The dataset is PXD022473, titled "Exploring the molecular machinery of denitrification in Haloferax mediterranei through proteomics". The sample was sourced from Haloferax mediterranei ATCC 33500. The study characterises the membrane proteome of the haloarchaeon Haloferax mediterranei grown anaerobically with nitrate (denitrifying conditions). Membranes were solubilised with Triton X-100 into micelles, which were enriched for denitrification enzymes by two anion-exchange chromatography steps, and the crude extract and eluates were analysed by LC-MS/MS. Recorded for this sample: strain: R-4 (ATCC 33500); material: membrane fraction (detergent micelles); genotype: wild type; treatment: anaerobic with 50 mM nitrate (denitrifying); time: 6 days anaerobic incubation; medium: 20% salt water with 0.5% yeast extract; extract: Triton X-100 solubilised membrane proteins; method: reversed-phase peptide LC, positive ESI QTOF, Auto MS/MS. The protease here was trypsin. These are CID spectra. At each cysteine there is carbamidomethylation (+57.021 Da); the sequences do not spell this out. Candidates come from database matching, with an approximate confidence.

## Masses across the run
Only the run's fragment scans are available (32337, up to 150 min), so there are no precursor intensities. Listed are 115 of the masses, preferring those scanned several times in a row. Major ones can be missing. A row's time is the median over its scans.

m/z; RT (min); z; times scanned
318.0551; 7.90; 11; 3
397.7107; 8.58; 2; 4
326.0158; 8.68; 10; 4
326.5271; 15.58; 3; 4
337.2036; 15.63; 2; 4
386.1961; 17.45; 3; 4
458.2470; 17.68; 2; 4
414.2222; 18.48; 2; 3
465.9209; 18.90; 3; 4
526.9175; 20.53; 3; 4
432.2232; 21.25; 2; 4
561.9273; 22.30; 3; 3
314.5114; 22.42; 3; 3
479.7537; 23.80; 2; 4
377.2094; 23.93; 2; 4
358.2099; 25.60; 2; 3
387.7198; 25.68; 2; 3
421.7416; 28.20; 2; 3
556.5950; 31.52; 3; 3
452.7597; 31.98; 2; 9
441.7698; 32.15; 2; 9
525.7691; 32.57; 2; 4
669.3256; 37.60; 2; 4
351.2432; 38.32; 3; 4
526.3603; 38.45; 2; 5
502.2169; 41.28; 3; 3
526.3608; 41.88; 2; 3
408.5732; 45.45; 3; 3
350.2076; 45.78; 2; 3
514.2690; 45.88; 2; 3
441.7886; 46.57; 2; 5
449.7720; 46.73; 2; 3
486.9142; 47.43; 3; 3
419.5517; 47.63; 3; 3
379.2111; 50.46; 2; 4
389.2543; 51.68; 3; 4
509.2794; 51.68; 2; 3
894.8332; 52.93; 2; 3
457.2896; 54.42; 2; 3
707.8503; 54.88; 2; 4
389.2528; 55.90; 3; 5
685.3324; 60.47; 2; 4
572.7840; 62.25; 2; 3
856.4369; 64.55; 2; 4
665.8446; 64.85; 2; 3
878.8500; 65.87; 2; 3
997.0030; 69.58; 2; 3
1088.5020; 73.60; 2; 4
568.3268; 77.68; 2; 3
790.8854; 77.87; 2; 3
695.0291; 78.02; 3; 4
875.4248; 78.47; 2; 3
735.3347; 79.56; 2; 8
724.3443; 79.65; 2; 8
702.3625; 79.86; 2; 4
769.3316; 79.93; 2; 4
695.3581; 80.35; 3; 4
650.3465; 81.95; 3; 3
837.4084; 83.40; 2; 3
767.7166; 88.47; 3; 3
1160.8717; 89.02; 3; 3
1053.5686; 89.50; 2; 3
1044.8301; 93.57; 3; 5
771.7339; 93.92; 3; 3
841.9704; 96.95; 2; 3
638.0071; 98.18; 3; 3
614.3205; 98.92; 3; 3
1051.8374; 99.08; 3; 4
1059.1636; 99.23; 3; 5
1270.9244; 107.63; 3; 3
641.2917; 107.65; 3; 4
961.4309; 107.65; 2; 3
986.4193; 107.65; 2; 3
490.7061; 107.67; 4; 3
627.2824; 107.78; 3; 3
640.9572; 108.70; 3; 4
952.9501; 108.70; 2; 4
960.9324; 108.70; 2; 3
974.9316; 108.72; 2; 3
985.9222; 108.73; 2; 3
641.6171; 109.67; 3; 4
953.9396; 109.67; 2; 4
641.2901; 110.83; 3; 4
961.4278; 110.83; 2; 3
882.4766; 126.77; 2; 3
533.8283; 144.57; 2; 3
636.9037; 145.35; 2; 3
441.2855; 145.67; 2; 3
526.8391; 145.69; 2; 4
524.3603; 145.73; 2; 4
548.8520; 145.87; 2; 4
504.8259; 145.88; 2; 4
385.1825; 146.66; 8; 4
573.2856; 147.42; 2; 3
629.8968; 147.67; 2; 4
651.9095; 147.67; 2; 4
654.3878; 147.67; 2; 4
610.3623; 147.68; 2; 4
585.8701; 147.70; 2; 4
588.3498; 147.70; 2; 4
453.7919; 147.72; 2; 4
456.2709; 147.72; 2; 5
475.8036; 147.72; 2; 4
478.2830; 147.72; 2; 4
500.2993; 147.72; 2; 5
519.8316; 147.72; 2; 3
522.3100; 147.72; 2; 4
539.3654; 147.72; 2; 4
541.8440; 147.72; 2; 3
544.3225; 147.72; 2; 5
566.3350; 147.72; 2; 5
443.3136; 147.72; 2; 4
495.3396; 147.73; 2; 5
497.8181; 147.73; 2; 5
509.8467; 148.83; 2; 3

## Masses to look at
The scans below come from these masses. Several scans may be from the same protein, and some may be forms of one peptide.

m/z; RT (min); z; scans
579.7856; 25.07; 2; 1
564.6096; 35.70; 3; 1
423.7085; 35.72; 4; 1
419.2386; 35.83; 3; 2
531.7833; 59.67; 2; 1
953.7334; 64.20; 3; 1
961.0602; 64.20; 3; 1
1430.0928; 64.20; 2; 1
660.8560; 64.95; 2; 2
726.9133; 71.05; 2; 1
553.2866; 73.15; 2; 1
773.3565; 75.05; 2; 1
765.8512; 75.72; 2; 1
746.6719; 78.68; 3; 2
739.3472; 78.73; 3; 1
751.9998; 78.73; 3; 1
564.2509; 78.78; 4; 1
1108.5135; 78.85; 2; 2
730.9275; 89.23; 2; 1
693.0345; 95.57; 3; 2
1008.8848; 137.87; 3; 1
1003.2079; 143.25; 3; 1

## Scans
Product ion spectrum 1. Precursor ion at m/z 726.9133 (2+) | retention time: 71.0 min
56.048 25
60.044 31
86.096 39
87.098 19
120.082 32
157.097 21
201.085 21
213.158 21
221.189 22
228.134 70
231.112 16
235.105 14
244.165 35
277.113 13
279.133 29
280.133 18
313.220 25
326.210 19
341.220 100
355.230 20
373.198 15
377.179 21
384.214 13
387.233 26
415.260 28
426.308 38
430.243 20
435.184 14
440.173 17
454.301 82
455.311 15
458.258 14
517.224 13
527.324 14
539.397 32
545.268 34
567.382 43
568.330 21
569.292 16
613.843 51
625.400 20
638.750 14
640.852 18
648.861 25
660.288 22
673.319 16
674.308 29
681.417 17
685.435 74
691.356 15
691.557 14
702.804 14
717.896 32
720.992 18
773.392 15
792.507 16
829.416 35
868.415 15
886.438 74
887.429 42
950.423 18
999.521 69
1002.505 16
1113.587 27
Fragment annotation: 430.243 is y4 | 673.319 is y6 | 829.416 is y8 | 886.438 is y9 | 999.521 is y10 | 648.861 is y13++ | 157.097 is b2 | 228.134 is b3 | 341.220 is b4 | 454.301 is b5 | 567.382 is b6 | 681.417 is b8 | 868.415 is y9-H2O | 426.308 is a5 | 717.896 is parent-H2O++ | 86.096 is immonium L/I
Ranking:
  GVALLIGGVENGTPR, near certain

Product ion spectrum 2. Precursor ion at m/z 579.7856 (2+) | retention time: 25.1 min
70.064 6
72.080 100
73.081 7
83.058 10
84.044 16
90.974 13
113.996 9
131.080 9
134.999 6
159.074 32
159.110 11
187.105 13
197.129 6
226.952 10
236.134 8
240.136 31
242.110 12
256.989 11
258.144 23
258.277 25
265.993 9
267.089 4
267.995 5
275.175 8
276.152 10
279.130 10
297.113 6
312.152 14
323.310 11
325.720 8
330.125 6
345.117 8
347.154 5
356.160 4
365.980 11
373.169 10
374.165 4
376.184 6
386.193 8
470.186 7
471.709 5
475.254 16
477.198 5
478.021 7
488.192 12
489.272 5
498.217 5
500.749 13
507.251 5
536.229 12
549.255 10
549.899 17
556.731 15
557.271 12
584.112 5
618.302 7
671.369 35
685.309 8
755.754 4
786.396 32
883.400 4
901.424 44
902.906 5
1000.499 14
Fragment annotation: 276.152 is y2 | 475.254 is y4 | 671.369 is y6 | 786.396 is y7 | 901.424 is y8 | 1000.499 is y9 | 500.749 is y9++ | 159.074 is b2 | 258.144 is b3 | 373.169 is b4 | 488.192 is b5 | 883.400 is b9 | 240.136 is b3-H2O | 470.186 is b5-H2O | 131.080 is a2 | 187.105 is internal SV | 197.129 is internal PV | 312.152 is internal DPV | 70.064 is immonium P | 72.080 is immonium V | 84.044 is immonium E-H2O
Ranking:
  ASVDDPVAQEK, near certain

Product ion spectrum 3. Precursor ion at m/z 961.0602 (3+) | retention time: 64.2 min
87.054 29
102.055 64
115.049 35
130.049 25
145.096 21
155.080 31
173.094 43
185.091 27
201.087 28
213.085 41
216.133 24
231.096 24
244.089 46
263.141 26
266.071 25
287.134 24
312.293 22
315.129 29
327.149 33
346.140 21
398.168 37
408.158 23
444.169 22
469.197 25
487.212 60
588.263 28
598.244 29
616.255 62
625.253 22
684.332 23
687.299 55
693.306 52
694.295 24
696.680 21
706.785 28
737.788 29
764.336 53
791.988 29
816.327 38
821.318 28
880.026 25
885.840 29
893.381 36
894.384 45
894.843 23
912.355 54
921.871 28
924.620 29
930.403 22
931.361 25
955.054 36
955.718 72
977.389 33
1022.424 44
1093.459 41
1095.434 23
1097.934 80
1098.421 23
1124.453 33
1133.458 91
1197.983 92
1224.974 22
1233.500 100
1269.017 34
Fragment annotation: 693.306 is y7 | 764.336 is y8 | 893.381 is y9 | 1022.424 is y10 | 1093.459 is y11 | 737.788 is y14++ | 912.355 is y17++ | 1097.934 is y20++ | 1133.458 is y21++ | 1197.983 is y22++ | 1233.500 is y23++ | 1269.017 is y24++ | 880.026 is y25+++ | 115.049 is b2 | 244.089 is b3 | 487.212 is b6 | 616.255 is b7 | 687.299 is b8 | 816.327 is b9 | 216.133 is y2-H2O | 1124.453 is y21-H2O++ | 1224.974 is y23-NH3++ | 398.168 is b5-H2O | 469.197 is b6-H2O | 598.244 is b7-H2O | 87.054 is a2 | 588.263 is a7 | 955.054 is parent-H2O+++ | 201.087 is internal AE | 213.085 is internal ET-H2O | 231.096 is internal ET | 102.055 is immonium E
Ranking:
  GGETAAEAELEGEYETEAEEAGEESGSK and a sodium ion in place of a proton (+21.982 Da), position not fixed by the fragments, very likely

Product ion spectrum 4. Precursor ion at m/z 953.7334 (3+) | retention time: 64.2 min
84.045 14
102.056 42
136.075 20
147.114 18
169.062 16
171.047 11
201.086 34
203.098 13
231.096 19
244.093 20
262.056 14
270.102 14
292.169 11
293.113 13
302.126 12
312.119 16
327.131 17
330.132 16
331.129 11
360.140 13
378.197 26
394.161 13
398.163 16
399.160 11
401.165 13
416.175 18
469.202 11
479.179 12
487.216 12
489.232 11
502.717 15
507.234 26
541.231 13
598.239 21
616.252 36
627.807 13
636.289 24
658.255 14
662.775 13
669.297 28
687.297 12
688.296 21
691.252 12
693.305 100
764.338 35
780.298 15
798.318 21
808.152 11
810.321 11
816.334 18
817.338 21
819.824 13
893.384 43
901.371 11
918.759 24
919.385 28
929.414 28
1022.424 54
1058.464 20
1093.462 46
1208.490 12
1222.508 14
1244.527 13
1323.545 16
Against scan 3, this peptide measures about 21.98 Da lighter. Recurring here: that scan's b7, b8, b9, y7, y8, y9, y10 and y11. Shifted by that mass, divided by the ion's charge: scan 3's y17++ to 901.371.
Fragment annotation: 147.114 is y1 | 378.197 is y4 | 507.234 is y5 | 636.289 is y6 | 693.305 is y7 | 764.338 is y8 | 893.384 is y9 | 1022.424 is y10 | 1093.462 is y11 | 1222.508 is y12 | 1323.545 is y13 | 901.371 is y17++ | 244.093 is b3 | 416.175 is b5 | 487.216 is b6 | 616.252 is b7 | 687.297 is b8 | 816.334 is b9 | 929.414 is b10 | 1058.464 is b11 | 1244.527 is b13 | 489.232 is y5-H2O | 502.717 is y10-H2O++ | 327.131 is b4-H2O | 398.163 is b5-H2O | 469.202 is b6-H2O | 598.239 is b7-H2O | 669.297 is b8-H2O | 798.318 is b9-H2O | 201.086 is internal AE | 231.096 is internal ET | 293.113 is internal EY | 312.119 is internal EAE-H2O | 330.132 is internal EAE | 360.140 is internal ETE | 394.161 is internal YET | 401.165 is internal AEAE | 479.179 is internal EGEY | 84.045 is immonium E-H2O | 102.056 is immonium E | 136.075 is immonium Y
Ranking:
  GGETAAEAELEGEYETEAEEAGEESGSK, near certain

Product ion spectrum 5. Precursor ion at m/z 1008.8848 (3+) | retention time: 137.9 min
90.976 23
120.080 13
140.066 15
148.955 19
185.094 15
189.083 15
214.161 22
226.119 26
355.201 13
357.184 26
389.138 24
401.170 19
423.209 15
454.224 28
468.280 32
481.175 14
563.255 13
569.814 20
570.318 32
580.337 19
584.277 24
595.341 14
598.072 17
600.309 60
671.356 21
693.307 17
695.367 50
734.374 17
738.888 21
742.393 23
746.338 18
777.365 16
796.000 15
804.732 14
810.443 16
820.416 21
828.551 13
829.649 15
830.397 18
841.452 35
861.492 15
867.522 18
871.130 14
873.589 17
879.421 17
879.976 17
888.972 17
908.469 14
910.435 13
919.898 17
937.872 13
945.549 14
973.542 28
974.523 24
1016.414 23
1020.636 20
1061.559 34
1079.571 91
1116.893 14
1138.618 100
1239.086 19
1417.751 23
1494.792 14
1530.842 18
Fragment annotation: 600.309 is y5 | 671.356 is y6 | 742.393 is y7 | 841.452 is y8 | 1138.618 is y11 | 569.814 is y11++ | 1494.792 is y14 | 973.542 is y18++ | 454.224 is b4 | 1079.571 is b10 | 1417.751 is b13 | 1530.842 is b14 | 357.184 is y3-NH3 | 738.888 is y14-H2O++ | 734.374 is b7-NH3 | 1061.559 is b10-H2O | 468.280 is internal PSLVA | 695.367 is internal PQLLQD
Ranking:
  QLPDPLSNTIPQLLQDLPSLVAAPEQAR, very likely

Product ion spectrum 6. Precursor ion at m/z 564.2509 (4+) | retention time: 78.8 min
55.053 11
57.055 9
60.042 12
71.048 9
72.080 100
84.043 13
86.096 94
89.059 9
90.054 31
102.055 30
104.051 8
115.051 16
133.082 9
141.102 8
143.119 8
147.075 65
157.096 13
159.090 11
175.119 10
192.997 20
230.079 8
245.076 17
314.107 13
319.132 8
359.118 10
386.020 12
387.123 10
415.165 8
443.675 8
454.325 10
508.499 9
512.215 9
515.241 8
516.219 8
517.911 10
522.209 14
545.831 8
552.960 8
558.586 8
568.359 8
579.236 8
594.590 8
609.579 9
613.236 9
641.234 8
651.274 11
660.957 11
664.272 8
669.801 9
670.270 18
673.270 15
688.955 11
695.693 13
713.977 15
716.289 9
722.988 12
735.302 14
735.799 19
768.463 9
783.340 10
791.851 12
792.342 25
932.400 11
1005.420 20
Fragment annotation: 90.054 is y1 | 147.075 is y2 | 512.215 is y5 | 735.302 is y13++ | 791.851 is y14++ | 115.051 is b2 | 230.079 is b3 | 359.118 is b4 | 783.340 is y14-NH3++ | 72.080 is immonium V | 84.043 is immonium E-H2O | 86.096 is immonium L/I | 102.055 is immonium E | 735.799 is y13++ 13C
Ranking:
  GGDELAELGELDEREEVEVGA with a potassium ion in place of a proton (+37.956 Da); the site is not settled, toss-up

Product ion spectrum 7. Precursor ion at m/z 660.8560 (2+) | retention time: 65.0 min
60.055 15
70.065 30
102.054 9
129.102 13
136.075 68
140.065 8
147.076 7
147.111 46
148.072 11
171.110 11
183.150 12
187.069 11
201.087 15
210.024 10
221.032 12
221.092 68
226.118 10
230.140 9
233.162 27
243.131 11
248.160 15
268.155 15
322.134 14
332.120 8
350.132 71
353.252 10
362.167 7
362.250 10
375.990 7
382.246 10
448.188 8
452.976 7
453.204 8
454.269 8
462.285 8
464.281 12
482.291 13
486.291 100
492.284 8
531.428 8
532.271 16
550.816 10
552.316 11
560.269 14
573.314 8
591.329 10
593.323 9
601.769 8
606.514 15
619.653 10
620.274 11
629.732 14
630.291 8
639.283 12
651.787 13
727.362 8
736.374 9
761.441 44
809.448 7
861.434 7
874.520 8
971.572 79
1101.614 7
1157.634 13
Fragment annotation: 147.111 is y1 | 248.160 is y2 | 462.285 is y4 | 591.329 is y5 | 761.441 is y7 | 874.520 is y8 | 971.572 is y9 | 486.291 is y9++ | 550.816 is y10++ | 1157.634 is y11 | 221.092 is b2 | 350.132 is b3 | 560.269 is b5 | 129.102 is y1-H2O | 573.314 is y5-H2O | 332.120 is b3-H2O | 322.134 is a3 | 532.271 is a5 | 187.069 is internal GE | 243.131 is internal IE | 70.065 is immonium P | 102.054 is immonium E | 136.075 is immonium Y
Ranking:
  YGEPIGIETLTK, near certain

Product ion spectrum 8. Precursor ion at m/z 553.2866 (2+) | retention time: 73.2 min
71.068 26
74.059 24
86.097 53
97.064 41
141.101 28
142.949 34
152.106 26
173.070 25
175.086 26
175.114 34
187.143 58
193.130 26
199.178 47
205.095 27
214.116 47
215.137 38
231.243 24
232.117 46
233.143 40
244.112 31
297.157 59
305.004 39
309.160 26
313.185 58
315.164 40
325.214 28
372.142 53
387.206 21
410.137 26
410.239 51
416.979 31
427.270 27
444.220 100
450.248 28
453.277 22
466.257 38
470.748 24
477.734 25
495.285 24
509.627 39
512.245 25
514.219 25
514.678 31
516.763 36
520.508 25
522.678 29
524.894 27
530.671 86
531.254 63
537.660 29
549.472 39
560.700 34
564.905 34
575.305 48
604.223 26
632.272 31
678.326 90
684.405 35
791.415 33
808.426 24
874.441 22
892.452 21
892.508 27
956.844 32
Fragment annotation: 444.220 is y4 | 531.254 is y5 | 678.326 is y6 | 791.415 is y7 | 892.452 is y8 | 214.116 is b2 | 315.164 is b3 | 874.441 is b8 | 514.219 is y5-NH3 | 387.206 is y7-H2O++ | 297.157 is b3-H2O | 410.239 is b4-H2O | 86.097 is immonium L/I
Ranking:
  (carb)-GITIFSPDGR, very likely

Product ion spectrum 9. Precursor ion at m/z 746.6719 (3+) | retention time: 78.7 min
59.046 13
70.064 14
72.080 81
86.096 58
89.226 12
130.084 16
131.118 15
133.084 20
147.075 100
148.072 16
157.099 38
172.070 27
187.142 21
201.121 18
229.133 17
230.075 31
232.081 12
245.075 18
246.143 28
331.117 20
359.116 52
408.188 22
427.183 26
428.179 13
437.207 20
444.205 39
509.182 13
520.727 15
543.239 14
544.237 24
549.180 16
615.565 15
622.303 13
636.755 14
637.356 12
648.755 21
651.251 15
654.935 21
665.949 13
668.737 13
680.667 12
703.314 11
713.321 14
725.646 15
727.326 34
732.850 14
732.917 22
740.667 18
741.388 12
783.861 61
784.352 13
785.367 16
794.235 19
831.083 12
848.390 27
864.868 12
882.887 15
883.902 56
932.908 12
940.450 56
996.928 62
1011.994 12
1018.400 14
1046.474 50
Fragment annotation: 147.075 is y2 | 246.143 is y3 | 727.326 is y13++ | 783.861 is y14++ | 848.390 is y15++ | 883.902 is y16++ | 940.450 is y17++ | 230.075 is b3 | 359.116 is b4 | 543.239 is b6 | 785.367 is b8 | 882.887 is b16++ | 996.928 is b18++ | 1046.474 is b19++ | 740.667 is parent-H2O+++ | 245.075 is internal DE | 509.182 is internal E(na)EVE | 72.080 is immonium V | 86.096 is immonium L/I
Ranking:
  GGDELAELGELDEREEVEVGA plus a sodium ion in place of a proton (+21.982 Da), site not determined, toss-up

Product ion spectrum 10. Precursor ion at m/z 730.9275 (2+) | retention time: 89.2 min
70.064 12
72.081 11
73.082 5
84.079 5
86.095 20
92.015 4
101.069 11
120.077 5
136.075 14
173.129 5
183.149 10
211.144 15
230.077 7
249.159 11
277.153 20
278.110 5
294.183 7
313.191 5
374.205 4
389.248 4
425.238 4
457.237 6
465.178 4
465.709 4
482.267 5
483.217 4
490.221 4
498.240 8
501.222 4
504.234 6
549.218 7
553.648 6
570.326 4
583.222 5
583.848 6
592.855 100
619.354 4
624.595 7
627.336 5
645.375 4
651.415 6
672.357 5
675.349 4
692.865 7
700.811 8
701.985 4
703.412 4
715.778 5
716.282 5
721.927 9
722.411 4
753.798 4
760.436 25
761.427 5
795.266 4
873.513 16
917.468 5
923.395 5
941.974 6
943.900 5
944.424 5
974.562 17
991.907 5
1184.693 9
Fragment annotation: 389.248 is y3 | 703.412 is y6 | 760.436 is y7 | 873.513 is y8 | 974.562 is y9 | 1184.693 is y11 | 592.855 is y11++ | 277.153 is b2 | 374.205 is b3 | 583.848 is y11-H2O++ | 570.326 is b5-H2O | 249.159 is a2 | 721.927 is parent-H2O++ | 722.411 is parent-NH3++ | 183.149 is internal LP-CO | 211.144 is internal LP | 70.064 is immonium P | 86.095 is immonium L/I | 136.075 is immonium Y
Ranking:
  YLPLTLGSNLITR, near certain

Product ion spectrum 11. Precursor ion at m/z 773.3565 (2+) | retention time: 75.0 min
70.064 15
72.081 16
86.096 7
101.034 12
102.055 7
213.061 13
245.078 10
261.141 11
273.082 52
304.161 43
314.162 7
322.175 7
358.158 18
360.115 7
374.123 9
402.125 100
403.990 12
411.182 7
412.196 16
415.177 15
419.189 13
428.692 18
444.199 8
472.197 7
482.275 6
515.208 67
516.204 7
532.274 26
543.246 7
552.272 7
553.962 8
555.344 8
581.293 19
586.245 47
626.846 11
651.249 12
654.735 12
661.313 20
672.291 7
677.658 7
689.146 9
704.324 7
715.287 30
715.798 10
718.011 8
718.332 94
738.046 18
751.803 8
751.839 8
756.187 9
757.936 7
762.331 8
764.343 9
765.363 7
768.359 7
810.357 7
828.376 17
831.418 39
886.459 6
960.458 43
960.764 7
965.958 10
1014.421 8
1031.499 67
Fragment annotation: 304.161 is y2 | 419.189 is y3 | 532.274 is y4 | 661.313 is y5 | 718.332 is y6 | 831.418 is y7 | 960.458 is y8 | 1031.499 is y9 | 101.034 is b1 | 273.082 is b3 | 402.125 is b4 | 515.208 is b5 | 586.245 is b6 | 715.287 is b7 | 828.376 is b8 | 1014.421 is b10 | 810.357 is b8-H2O | 764.343 is parent-H2O++ | 245.078 is internal DE | 358.158 is internal DEL | 86.096 is immonium L/I | 102.055 is immonium E
Ranking:
  (carb)-GGDELAELGELDER, very likely

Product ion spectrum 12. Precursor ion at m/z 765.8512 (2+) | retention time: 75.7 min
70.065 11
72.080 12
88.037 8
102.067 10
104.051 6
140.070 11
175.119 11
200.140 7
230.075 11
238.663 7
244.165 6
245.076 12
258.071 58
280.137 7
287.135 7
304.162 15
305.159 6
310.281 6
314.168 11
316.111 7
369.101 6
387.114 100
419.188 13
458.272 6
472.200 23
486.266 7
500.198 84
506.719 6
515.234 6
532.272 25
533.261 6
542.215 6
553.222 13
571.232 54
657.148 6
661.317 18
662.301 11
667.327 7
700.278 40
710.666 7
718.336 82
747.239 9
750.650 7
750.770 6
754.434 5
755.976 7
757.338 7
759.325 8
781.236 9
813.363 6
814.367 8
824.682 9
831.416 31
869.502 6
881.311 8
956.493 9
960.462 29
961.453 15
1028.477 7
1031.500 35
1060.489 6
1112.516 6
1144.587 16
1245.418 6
Compared with scan 11, this peptide measures about 15.01 Da lighter. Recurring here: that scan's y2, y3, y4, y5, y6, y7, y8 and y9. Shifted by that mass: that scan's b3 to 258.071, b4 to 387.114, b5 to 500.198, b6 to 571.232, b7 to 700.278.
Fragment annotation: 175.119 is y1 | 304.162 is y2 | 419.188 is y3 | 532.272 is y4 | 661.317 is y5 | 718.336 is y6 | 831.416 is y7 | 960.462 is y8 | 1031.500 is y9 | 1144.587 is y10 | 258.071 is b3 | 387.114 is b4 | 500.198 is b5 | 571.232 is b6 | 700.278 is b7 | 813.363 is b8 | 1112.516 is b11 | 287.135 is y2-NH3 | 369.101 is b4-H2O | 553.222 is b6-H2O | 230.075 is a3 | 472.200 is a5 | 757.338 is parent-NH3++ | 245.076 is internal DE | 314.168 is internal ELA
Ranking:
  (fo)-GGDELAELGELDER, very likely

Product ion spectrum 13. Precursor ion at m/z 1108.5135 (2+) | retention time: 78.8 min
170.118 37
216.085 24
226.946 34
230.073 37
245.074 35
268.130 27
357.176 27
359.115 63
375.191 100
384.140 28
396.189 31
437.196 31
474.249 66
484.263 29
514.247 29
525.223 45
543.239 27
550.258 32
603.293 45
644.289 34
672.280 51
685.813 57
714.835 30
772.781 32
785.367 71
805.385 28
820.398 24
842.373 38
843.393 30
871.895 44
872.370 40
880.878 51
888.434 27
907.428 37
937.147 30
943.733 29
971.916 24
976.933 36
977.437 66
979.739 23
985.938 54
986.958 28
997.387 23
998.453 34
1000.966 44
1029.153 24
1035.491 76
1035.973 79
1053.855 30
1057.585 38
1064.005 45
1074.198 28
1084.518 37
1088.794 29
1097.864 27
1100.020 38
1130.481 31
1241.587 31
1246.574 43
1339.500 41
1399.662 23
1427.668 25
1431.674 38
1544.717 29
Fragment annotation: 375.191 is y4 | 474.249 is y5 | 603.293 is y6 | 888.434 is y8 | 1431.674 is y13 | 1544.717 is y14 | 230.073 is b3 | 359.115 is b4 | 543.239 is b6 | 672.280 is b7 | 785.367 is b8 | 842.373 is b9 | 1084.518 is b11 | 871.895 is b16++ | 985.938 is b18++ | 1035.491 is b19++ | 1064.005 is b20++ | 357.176 is y4-H2O | 525.223 is b6-H2O | 976.933 is b18-H2O++ | 977.437 is b18-NH3++ | 644.289 is a7 | 1100.020 is parent-NH3++ | 245.074 is internal DE
Ranking:
  GGDELAELGELDEREEVEVGA, near certain

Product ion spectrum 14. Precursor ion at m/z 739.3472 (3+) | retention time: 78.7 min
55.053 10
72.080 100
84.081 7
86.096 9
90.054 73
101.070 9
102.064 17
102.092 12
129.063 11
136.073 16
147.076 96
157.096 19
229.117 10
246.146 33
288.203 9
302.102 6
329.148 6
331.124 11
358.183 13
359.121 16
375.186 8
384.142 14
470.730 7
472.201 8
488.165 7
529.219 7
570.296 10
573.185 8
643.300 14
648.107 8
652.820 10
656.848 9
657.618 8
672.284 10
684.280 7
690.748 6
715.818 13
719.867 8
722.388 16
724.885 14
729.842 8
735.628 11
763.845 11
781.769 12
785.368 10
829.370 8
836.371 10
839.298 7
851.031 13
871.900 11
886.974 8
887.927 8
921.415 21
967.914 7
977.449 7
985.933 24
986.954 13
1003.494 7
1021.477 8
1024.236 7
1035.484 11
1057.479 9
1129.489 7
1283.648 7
Same neutral mass as scan 13, in a different charge state and at about the same time. Shared peaks include scan 13's b4, b7, b8, b16++, b18++, b19++ and y4.
Fragment annotation: 90.054 is y1 | 147.076 is y2 | 246.146 is y3 | 375.186 is y4 | 359.121 is b4 | 472.201 is b5 | 672.284 is b7 | 785.368 is b8 | 871.900 is b16++ | 921.415 is b17++ | 985.933 is b18++ | 1035.484 is b19++ | 977.449 is b18-NH3++ | 331.124 is a4 | 157.096 is internal VG | 229.117 is internal LD | 72.080 is immonium V | 86.096 is immonium L/I
Ranking:
  GGDELAELGELDEREEVEVGA, very likely

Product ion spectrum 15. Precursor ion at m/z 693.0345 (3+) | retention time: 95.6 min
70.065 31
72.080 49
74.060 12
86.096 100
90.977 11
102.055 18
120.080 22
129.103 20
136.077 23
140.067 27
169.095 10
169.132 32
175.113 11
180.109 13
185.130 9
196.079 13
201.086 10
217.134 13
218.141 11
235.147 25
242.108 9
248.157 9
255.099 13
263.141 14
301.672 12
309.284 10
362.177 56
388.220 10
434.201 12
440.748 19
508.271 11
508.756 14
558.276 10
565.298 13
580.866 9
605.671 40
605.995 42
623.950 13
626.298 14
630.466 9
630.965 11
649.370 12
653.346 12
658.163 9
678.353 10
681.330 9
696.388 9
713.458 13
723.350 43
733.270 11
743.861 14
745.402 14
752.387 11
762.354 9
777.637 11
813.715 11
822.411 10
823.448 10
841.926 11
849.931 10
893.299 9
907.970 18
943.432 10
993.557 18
Fragment annotation: 626.298 is y6 | 723.350 is y7 | 362.177 is y7++ | 822.411 is y8 | 745.402 is y15++ | 907.970 is y18++ | 263.141 is b2 | 235.147 is a2 | 653.346 is internal PVELVD | 70.065 is immonium P | 72.080 is immonium V | 86.096 is immonium L/I | 102.055 is immonium E | 136.077 is immonium Y
Ranking:
  YVPVELVDVAGLVPGAHEGR, toss-up

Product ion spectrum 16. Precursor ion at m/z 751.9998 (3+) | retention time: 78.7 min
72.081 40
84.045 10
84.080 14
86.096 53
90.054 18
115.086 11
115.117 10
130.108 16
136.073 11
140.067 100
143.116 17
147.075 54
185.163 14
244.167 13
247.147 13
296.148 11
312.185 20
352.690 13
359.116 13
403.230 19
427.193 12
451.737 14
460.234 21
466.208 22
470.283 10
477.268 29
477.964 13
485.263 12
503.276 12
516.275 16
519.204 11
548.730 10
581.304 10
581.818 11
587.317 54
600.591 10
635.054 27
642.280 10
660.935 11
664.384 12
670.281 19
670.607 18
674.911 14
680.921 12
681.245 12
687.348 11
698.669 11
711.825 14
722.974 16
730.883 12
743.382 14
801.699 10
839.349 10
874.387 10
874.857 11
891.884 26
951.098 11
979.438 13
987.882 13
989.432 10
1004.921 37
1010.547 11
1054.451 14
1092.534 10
Fragment annotation: 90.054 is y1 | 147.075 is y2 | 642.280 is y11++ | 891.884 is y16++ | 359.116 is b4 | 1004.921 is b18++ | 1054.451 is b19++ | 72.081 is immonium V | 84.045 is immonium E-H2O | 86.096 is immonium L/I
Ranking:
  GGDELAELGELDEREEVEVGA, carrying a potassium ion in place of a proton (+37.956 Da) at an undetermined site, toss-up

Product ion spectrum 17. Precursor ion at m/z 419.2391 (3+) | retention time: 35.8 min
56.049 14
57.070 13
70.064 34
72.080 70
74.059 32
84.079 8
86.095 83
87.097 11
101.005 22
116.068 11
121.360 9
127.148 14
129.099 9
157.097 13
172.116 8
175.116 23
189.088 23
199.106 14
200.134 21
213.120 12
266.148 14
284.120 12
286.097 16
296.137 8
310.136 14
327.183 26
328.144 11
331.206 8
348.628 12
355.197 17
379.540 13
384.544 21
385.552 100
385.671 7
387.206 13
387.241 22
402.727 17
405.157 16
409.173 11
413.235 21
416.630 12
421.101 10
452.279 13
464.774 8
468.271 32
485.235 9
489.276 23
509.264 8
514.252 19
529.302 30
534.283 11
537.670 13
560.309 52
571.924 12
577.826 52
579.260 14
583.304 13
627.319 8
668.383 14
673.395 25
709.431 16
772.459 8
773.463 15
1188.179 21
Fragment annotation: 175.116 is y1 | 489.276 is y4 | 560.309 is y5 | 673.395 is y6 | 772.459 is y7 | 464.774 is y9++ | 529.302 is y10++ | 577.826 is y11++ | 385.552 is y11+++ | 199.106 is b2 | 328.144 is b3 | 583.304 is b6 | 310.136 is b3-H2O | 74.059 is a1 | 413.235 is parent-H2O+++ | 157.097 is internal GV | 284.120 is internal PEG | 70.064 is immonium P | 72.080 is immonium V | 84.079 is immonium K-NH3 | 86.095 is immonium L/I | 87.097 is immonium L/I 13C
Ranking:
  TPEGVVLAADKR, near certain

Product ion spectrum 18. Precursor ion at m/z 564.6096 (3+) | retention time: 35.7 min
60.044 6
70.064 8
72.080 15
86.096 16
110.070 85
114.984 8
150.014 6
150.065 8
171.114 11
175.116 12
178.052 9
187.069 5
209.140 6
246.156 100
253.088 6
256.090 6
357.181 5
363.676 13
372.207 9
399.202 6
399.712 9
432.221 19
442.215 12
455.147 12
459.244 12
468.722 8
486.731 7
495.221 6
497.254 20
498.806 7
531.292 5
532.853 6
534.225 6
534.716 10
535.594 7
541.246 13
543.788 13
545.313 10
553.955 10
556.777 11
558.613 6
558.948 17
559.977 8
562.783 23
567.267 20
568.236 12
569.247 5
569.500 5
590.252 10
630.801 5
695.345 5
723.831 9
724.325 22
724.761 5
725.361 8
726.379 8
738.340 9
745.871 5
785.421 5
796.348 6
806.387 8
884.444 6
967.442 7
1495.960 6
Fragment annotation: 175.116 is y1 | 246.156 is y2 | 432.221 is y4 | 531.292 is y5 | 725.361 is y7 | 442.215 is y9++ | 562.783 is y12++ | 497.254 is y15+++ | 535.594 is y16+++ | 455.147 is b4 | 568.236 is b5 | 738.340 is b7 | 967.442 is b10 | 630.801 is b13++ | 723.831 is b15++ | 60.044 is a1 | 558.613 is parent-H2O+++ | 171.114 is internal IG | 187.069 is internal AD | 72.080 is immonium V | 86.096 is immonium L/I | 110.070 is immonium H
Ranking:
  SDDHIGIASAGHVADAR, near certain

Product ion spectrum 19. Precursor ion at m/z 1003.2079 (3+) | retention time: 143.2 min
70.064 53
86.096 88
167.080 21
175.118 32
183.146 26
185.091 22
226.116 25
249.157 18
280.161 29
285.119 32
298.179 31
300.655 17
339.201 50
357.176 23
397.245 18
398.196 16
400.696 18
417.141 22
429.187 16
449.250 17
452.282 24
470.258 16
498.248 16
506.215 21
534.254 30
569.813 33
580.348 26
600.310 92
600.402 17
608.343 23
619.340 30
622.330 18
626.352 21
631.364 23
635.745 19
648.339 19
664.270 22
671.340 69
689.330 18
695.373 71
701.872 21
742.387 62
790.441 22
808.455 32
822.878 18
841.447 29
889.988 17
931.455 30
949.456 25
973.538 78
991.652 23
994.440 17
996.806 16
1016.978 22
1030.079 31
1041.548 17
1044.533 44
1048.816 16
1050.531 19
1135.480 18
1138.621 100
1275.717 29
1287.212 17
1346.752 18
Relative to scan 5, this peptide measures about 17.03 Da lighter. Recurring here: that scan's y5, y6, y7, y8, y11, y11++ and y18++.
Fragment annotation: 175.118 is y1 | 600.310 is y5 | 300.655 is y5++ | 671.340 is y6 | 742.387 is y7 | 841.447 is y8 | 1041.548 is y10 | 1138.621 is y11 | 569.813 is y11++ | 626.352 is y12++ | 973.538 is y18++ | 1030.079 is y19++ | 534.254 is b5 | 949.456 is b9 | 931.455 is b9-H2O | 1044.533 is b10-H2O | 167.080 is internal PS-H2O | 185.091 is internal PS | 226.116 is internal PQ | 339.201 is internal IPQ | 357.176 is internal LQD | 397.245 is internal PSLV | 470.258 is internal LLQD | 580.348 is internal PQLLQ | 695.373 is internal PQLLQD | 70.064 is immonium P | 86.096 is immonium L/I
Ranking:
  (pyro)-QLPDPLSNTIPQLLQDLPSLVAAPEQAR, very likely

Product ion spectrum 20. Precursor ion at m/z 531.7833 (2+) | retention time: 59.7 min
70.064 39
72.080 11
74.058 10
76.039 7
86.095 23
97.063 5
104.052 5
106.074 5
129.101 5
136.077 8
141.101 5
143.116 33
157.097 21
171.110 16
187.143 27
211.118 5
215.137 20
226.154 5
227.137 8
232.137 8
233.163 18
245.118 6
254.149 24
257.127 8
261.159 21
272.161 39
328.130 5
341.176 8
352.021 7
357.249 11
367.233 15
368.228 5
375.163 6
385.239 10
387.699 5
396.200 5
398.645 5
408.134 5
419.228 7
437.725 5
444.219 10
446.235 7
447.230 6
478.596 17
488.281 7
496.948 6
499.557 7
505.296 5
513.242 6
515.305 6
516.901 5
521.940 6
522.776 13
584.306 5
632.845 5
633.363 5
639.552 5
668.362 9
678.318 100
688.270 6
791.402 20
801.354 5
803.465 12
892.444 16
Against scan 8, the neutral mass is about 43.01 Da lighter. The peaks in common include scan 8's y4, y6, y7 and y8. Shifted by that mass: that scan's b2 to 171.110, b3 to 272.161.
Fragment annotation: 232.137 is y2 | 444.219 is y4 | 678.318 is y6 | 791.402 is y7 | 396.200 is y7++ | 892.444 is y8 | 171.110 is b2 | 272.161 is b3 | 385.239 is b4 | 513.242 is y5-H2O | 257.127 is y5-H2O++ | 387.699 is y7-NH3++ | 437.725 is y8-H2O++ | 254.149 is b3-H2O | 367.233 is b4-H2O | 143.116 is a2 | 357.249 is a4 | 522.776 is parent-H2O++ | 187.143 is internal IT-CO | 215.137 is internal IT | 233.163 is internal IF-CO | 261.159 is internal IF | 70.064 is immonium P | 74.058 is immonium T | 86.095 is immonium L/I
Ranking:
  GITIFSPDGR, near certain

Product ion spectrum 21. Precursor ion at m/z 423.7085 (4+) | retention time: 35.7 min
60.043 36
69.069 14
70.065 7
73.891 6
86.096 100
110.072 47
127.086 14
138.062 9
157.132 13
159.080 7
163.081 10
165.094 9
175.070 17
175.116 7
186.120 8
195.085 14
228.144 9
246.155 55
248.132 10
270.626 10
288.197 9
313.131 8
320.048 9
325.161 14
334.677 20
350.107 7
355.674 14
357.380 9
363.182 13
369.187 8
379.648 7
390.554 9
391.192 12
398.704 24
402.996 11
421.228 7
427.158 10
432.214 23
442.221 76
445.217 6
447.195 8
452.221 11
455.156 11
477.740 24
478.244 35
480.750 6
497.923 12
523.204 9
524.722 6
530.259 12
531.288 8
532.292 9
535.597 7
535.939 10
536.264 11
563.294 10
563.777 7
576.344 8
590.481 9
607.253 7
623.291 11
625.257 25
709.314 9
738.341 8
The same neutral mass as scan 18, in a different charge state and at about the same time. Recurring here: that scan's b4, b7, y1, y2, y4, y5, y9++ and y16+++.
Fragment annotation: 175.116 is y1 | 246.155 is y2 | 432.214 is y4 | 531.288 is y5 | 334.677 is y6++ | 363.182 is y7++ | 398.704 is y8++ | 442.221 is y9++ | 477.740 is y10++ | 535.597 is y16+++ | 455.156 is b4 | 625.257 is b6 | 313.131 is b6++ | 738.341 is b7 | 228.144 is y2-H2O | 607.253 is b6-H2O | 60.043 is a1 | 175.070 is a2 | 427.158 is a4 | 195.085 is internal GH | 86.096 is immonium L/I | 110.072 is immonium H
Ranking:
  SDDHIGIASAGHVADAR, near certain

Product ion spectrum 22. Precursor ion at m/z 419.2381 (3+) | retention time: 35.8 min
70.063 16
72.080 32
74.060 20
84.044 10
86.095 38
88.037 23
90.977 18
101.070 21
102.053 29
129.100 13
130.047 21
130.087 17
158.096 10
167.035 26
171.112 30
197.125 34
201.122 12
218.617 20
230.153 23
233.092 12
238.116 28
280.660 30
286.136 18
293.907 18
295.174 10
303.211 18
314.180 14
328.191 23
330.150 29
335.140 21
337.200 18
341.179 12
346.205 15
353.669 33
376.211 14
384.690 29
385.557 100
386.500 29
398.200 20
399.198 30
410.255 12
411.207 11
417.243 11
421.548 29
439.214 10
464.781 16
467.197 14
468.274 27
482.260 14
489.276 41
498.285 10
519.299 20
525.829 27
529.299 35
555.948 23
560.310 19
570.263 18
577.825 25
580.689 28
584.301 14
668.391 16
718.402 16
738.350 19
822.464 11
The same precursor as scan 17 and at about the same time. Recurring here: scan 17's y4, y5, y9++, y10++ and y11++.
Fragment annotation: 303.211 is y2 | 489.276 is y4 | 560.310 is y5 | 280.660 is y5++ | 337.200 is y6++ | 464.781 is y9++ | 529.299 is y10++ | 577.825 is y11++ | 328.191 is y6-H2O++ | 74.060 is a1 | 171.112 is a2 | 286.136 is internal EGV | 482.260 is internal PEGVV | 70.063 is immonium P | 72.080 is immonium V | 84.044 is immonium E-H2O | 86.095 is immonium L/I | 88.037 is immonium D | 102.053 is immonium E
Ranking:
  TPEGVVLAADKR, near certain

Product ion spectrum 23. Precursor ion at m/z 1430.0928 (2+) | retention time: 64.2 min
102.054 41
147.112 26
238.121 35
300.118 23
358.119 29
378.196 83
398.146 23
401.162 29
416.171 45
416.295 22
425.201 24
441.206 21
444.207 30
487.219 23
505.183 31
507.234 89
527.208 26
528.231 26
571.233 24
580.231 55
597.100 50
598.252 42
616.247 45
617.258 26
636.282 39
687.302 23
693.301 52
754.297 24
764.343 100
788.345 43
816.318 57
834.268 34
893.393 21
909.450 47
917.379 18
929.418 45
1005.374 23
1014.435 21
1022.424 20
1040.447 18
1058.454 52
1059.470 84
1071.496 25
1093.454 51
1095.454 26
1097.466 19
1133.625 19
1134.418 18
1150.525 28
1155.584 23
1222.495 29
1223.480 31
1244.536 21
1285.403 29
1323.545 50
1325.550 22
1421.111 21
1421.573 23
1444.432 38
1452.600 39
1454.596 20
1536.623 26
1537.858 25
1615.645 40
Same neutral mass as scan 4, in a different charge state and at about the same time. Recurring here: that scan's y6, y7, y8, y9, y10, y11, y12 and y13.
Fragment annotation: 147.112 is y1 | 378.196 is y4 | 507.234 is y5 | 636.282 is y6 | 693.301 is y7 | 764.343 is y8 | 893.393 is y9 | 1022.424 is y10 | 1093.454 is y11 | 1222.495 is y12 | 1323.545 is y13 | 1452.600 is y14 | 1615.645 is y15 | 416.171 is b5 | 487.219 is b6 | 616.247 is b7 | 687.302 is b8 | 816.318 is b9 | 929.418 is b10 | 1058.454 is b11 | 1244.536 is b13 | 1536.623 is b15 | 598.252 is b7-H2O | 1040.447 is b11-H2O | 1097.466 is b12-H2O | 1421.111 is parent-H2O++ | 1421.573 is parent-NH3++ | 401.162 is internal AEAE | 102.054 is immonium E
Ranking:
  GGETAAEAELEGEYETEAEEAGEESGSK, near certain

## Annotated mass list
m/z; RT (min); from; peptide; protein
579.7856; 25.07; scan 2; ASVDDPVAQEK; Uncharacterized protein (I3RBE3)
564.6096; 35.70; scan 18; SDDHIGIASAGHVADAR; psmA
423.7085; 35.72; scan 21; SDDHIGIASAGHVADAR; psmA
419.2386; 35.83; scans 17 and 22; TPEGVVLAADKR; psmA
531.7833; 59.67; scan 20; GITIFSPDGR; psmA
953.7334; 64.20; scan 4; GGETAAEAELEGEYETEAEEAGEESGSK; Uncharacterized protein (I3R888)
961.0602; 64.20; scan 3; GGETAAEAELEGEYETEAEEAGEESGSK, carrying a sodium ion in place of a proton (+21.982 Da) at an undetermined site; Uncharacterized protein (I3R888)
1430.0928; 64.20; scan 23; GGETAAEAELEGEYETEAEEAGEESGSK; Uncharacterized protein (I3R888)
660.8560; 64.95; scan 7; YGEPIGIETLTK; psmA
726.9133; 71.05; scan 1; GVALLIGGVENGTPR; psmA
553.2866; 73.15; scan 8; (carb)-GITIFSPDGR; psmA
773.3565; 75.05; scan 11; (carb)-GGDELAELGELDER; Uncharacterized protein (I3R888)
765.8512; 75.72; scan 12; (fo)-GGDELAELGELDER; Uncharacterized protein (I3R888)
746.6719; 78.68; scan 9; GGDELAELGELDEREEVEVGA with a sodium ion in place of a proton (+21.982 Da) (unlocalised) (only a guess); Uncharacterized protein (I3R888), if the peptide is right
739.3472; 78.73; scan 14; GGDELAELGELDEREEVEVGA; Uncharacterized protein (I3R888)
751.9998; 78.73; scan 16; GGDELAELGELDEREEVEVGA plus a potassium ion in place of a proton (+37.956 Da), site not determined (only a guess); Uncharacterized protein (I3R888), if the peptide is right
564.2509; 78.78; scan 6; GGDELAELGELDEREEVEVGA, carrying a potassium ion in place of a proton (+37.956 Da) at an undetermined site (only a guess); Uncharacterized protein (I3R888), if the peptide is right
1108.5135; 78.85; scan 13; GGDELAELGELDEREEVEVGA; Uncharacterized protein (I3R888)
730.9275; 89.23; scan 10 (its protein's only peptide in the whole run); YLPLTLGSNLITR; ABC transporter (I3RA32) (rests on one peptide)
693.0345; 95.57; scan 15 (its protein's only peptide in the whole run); YVPVELVDVAGLVPGAHEGR (uncertain); ychF, if the peptide is right (rests on one peptide)
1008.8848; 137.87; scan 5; QLPDPLSNTIPQLLQDLPSLVAAPEQAR; Uncharacterized protein (I3RBE3)
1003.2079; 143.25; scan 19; (pyro)-QLPDPLSNTIPQLLQDLPSLVAAPEQAR; Uncharacterized protein (I3RBE3)

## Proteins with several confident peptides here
- Scans 1, 7, 8, 17, 18, 20, 21 and 22: 5 peptides of Proteasome subunit alpha (psmA, I3R3K5). These scans cover residues 13-22, 44-55, 72-88, 105-116 and 135-149 of its 252 residues.
- Scans 2, 5 and 19: 2 peptides of Uncharacterized protein (HFX_6434, I3RBE3). These scans cover residues 108-146 of its 359 residues.
- Scans 3, 4, 11, 12, 13, 14 and 23: 3 peptides of Uncharacterized protein (HFX_2772, I3R888). These scans cover residues 29-56 and 82-102 of its 102 residues. Scans 6, 9 and 16 may belong here too.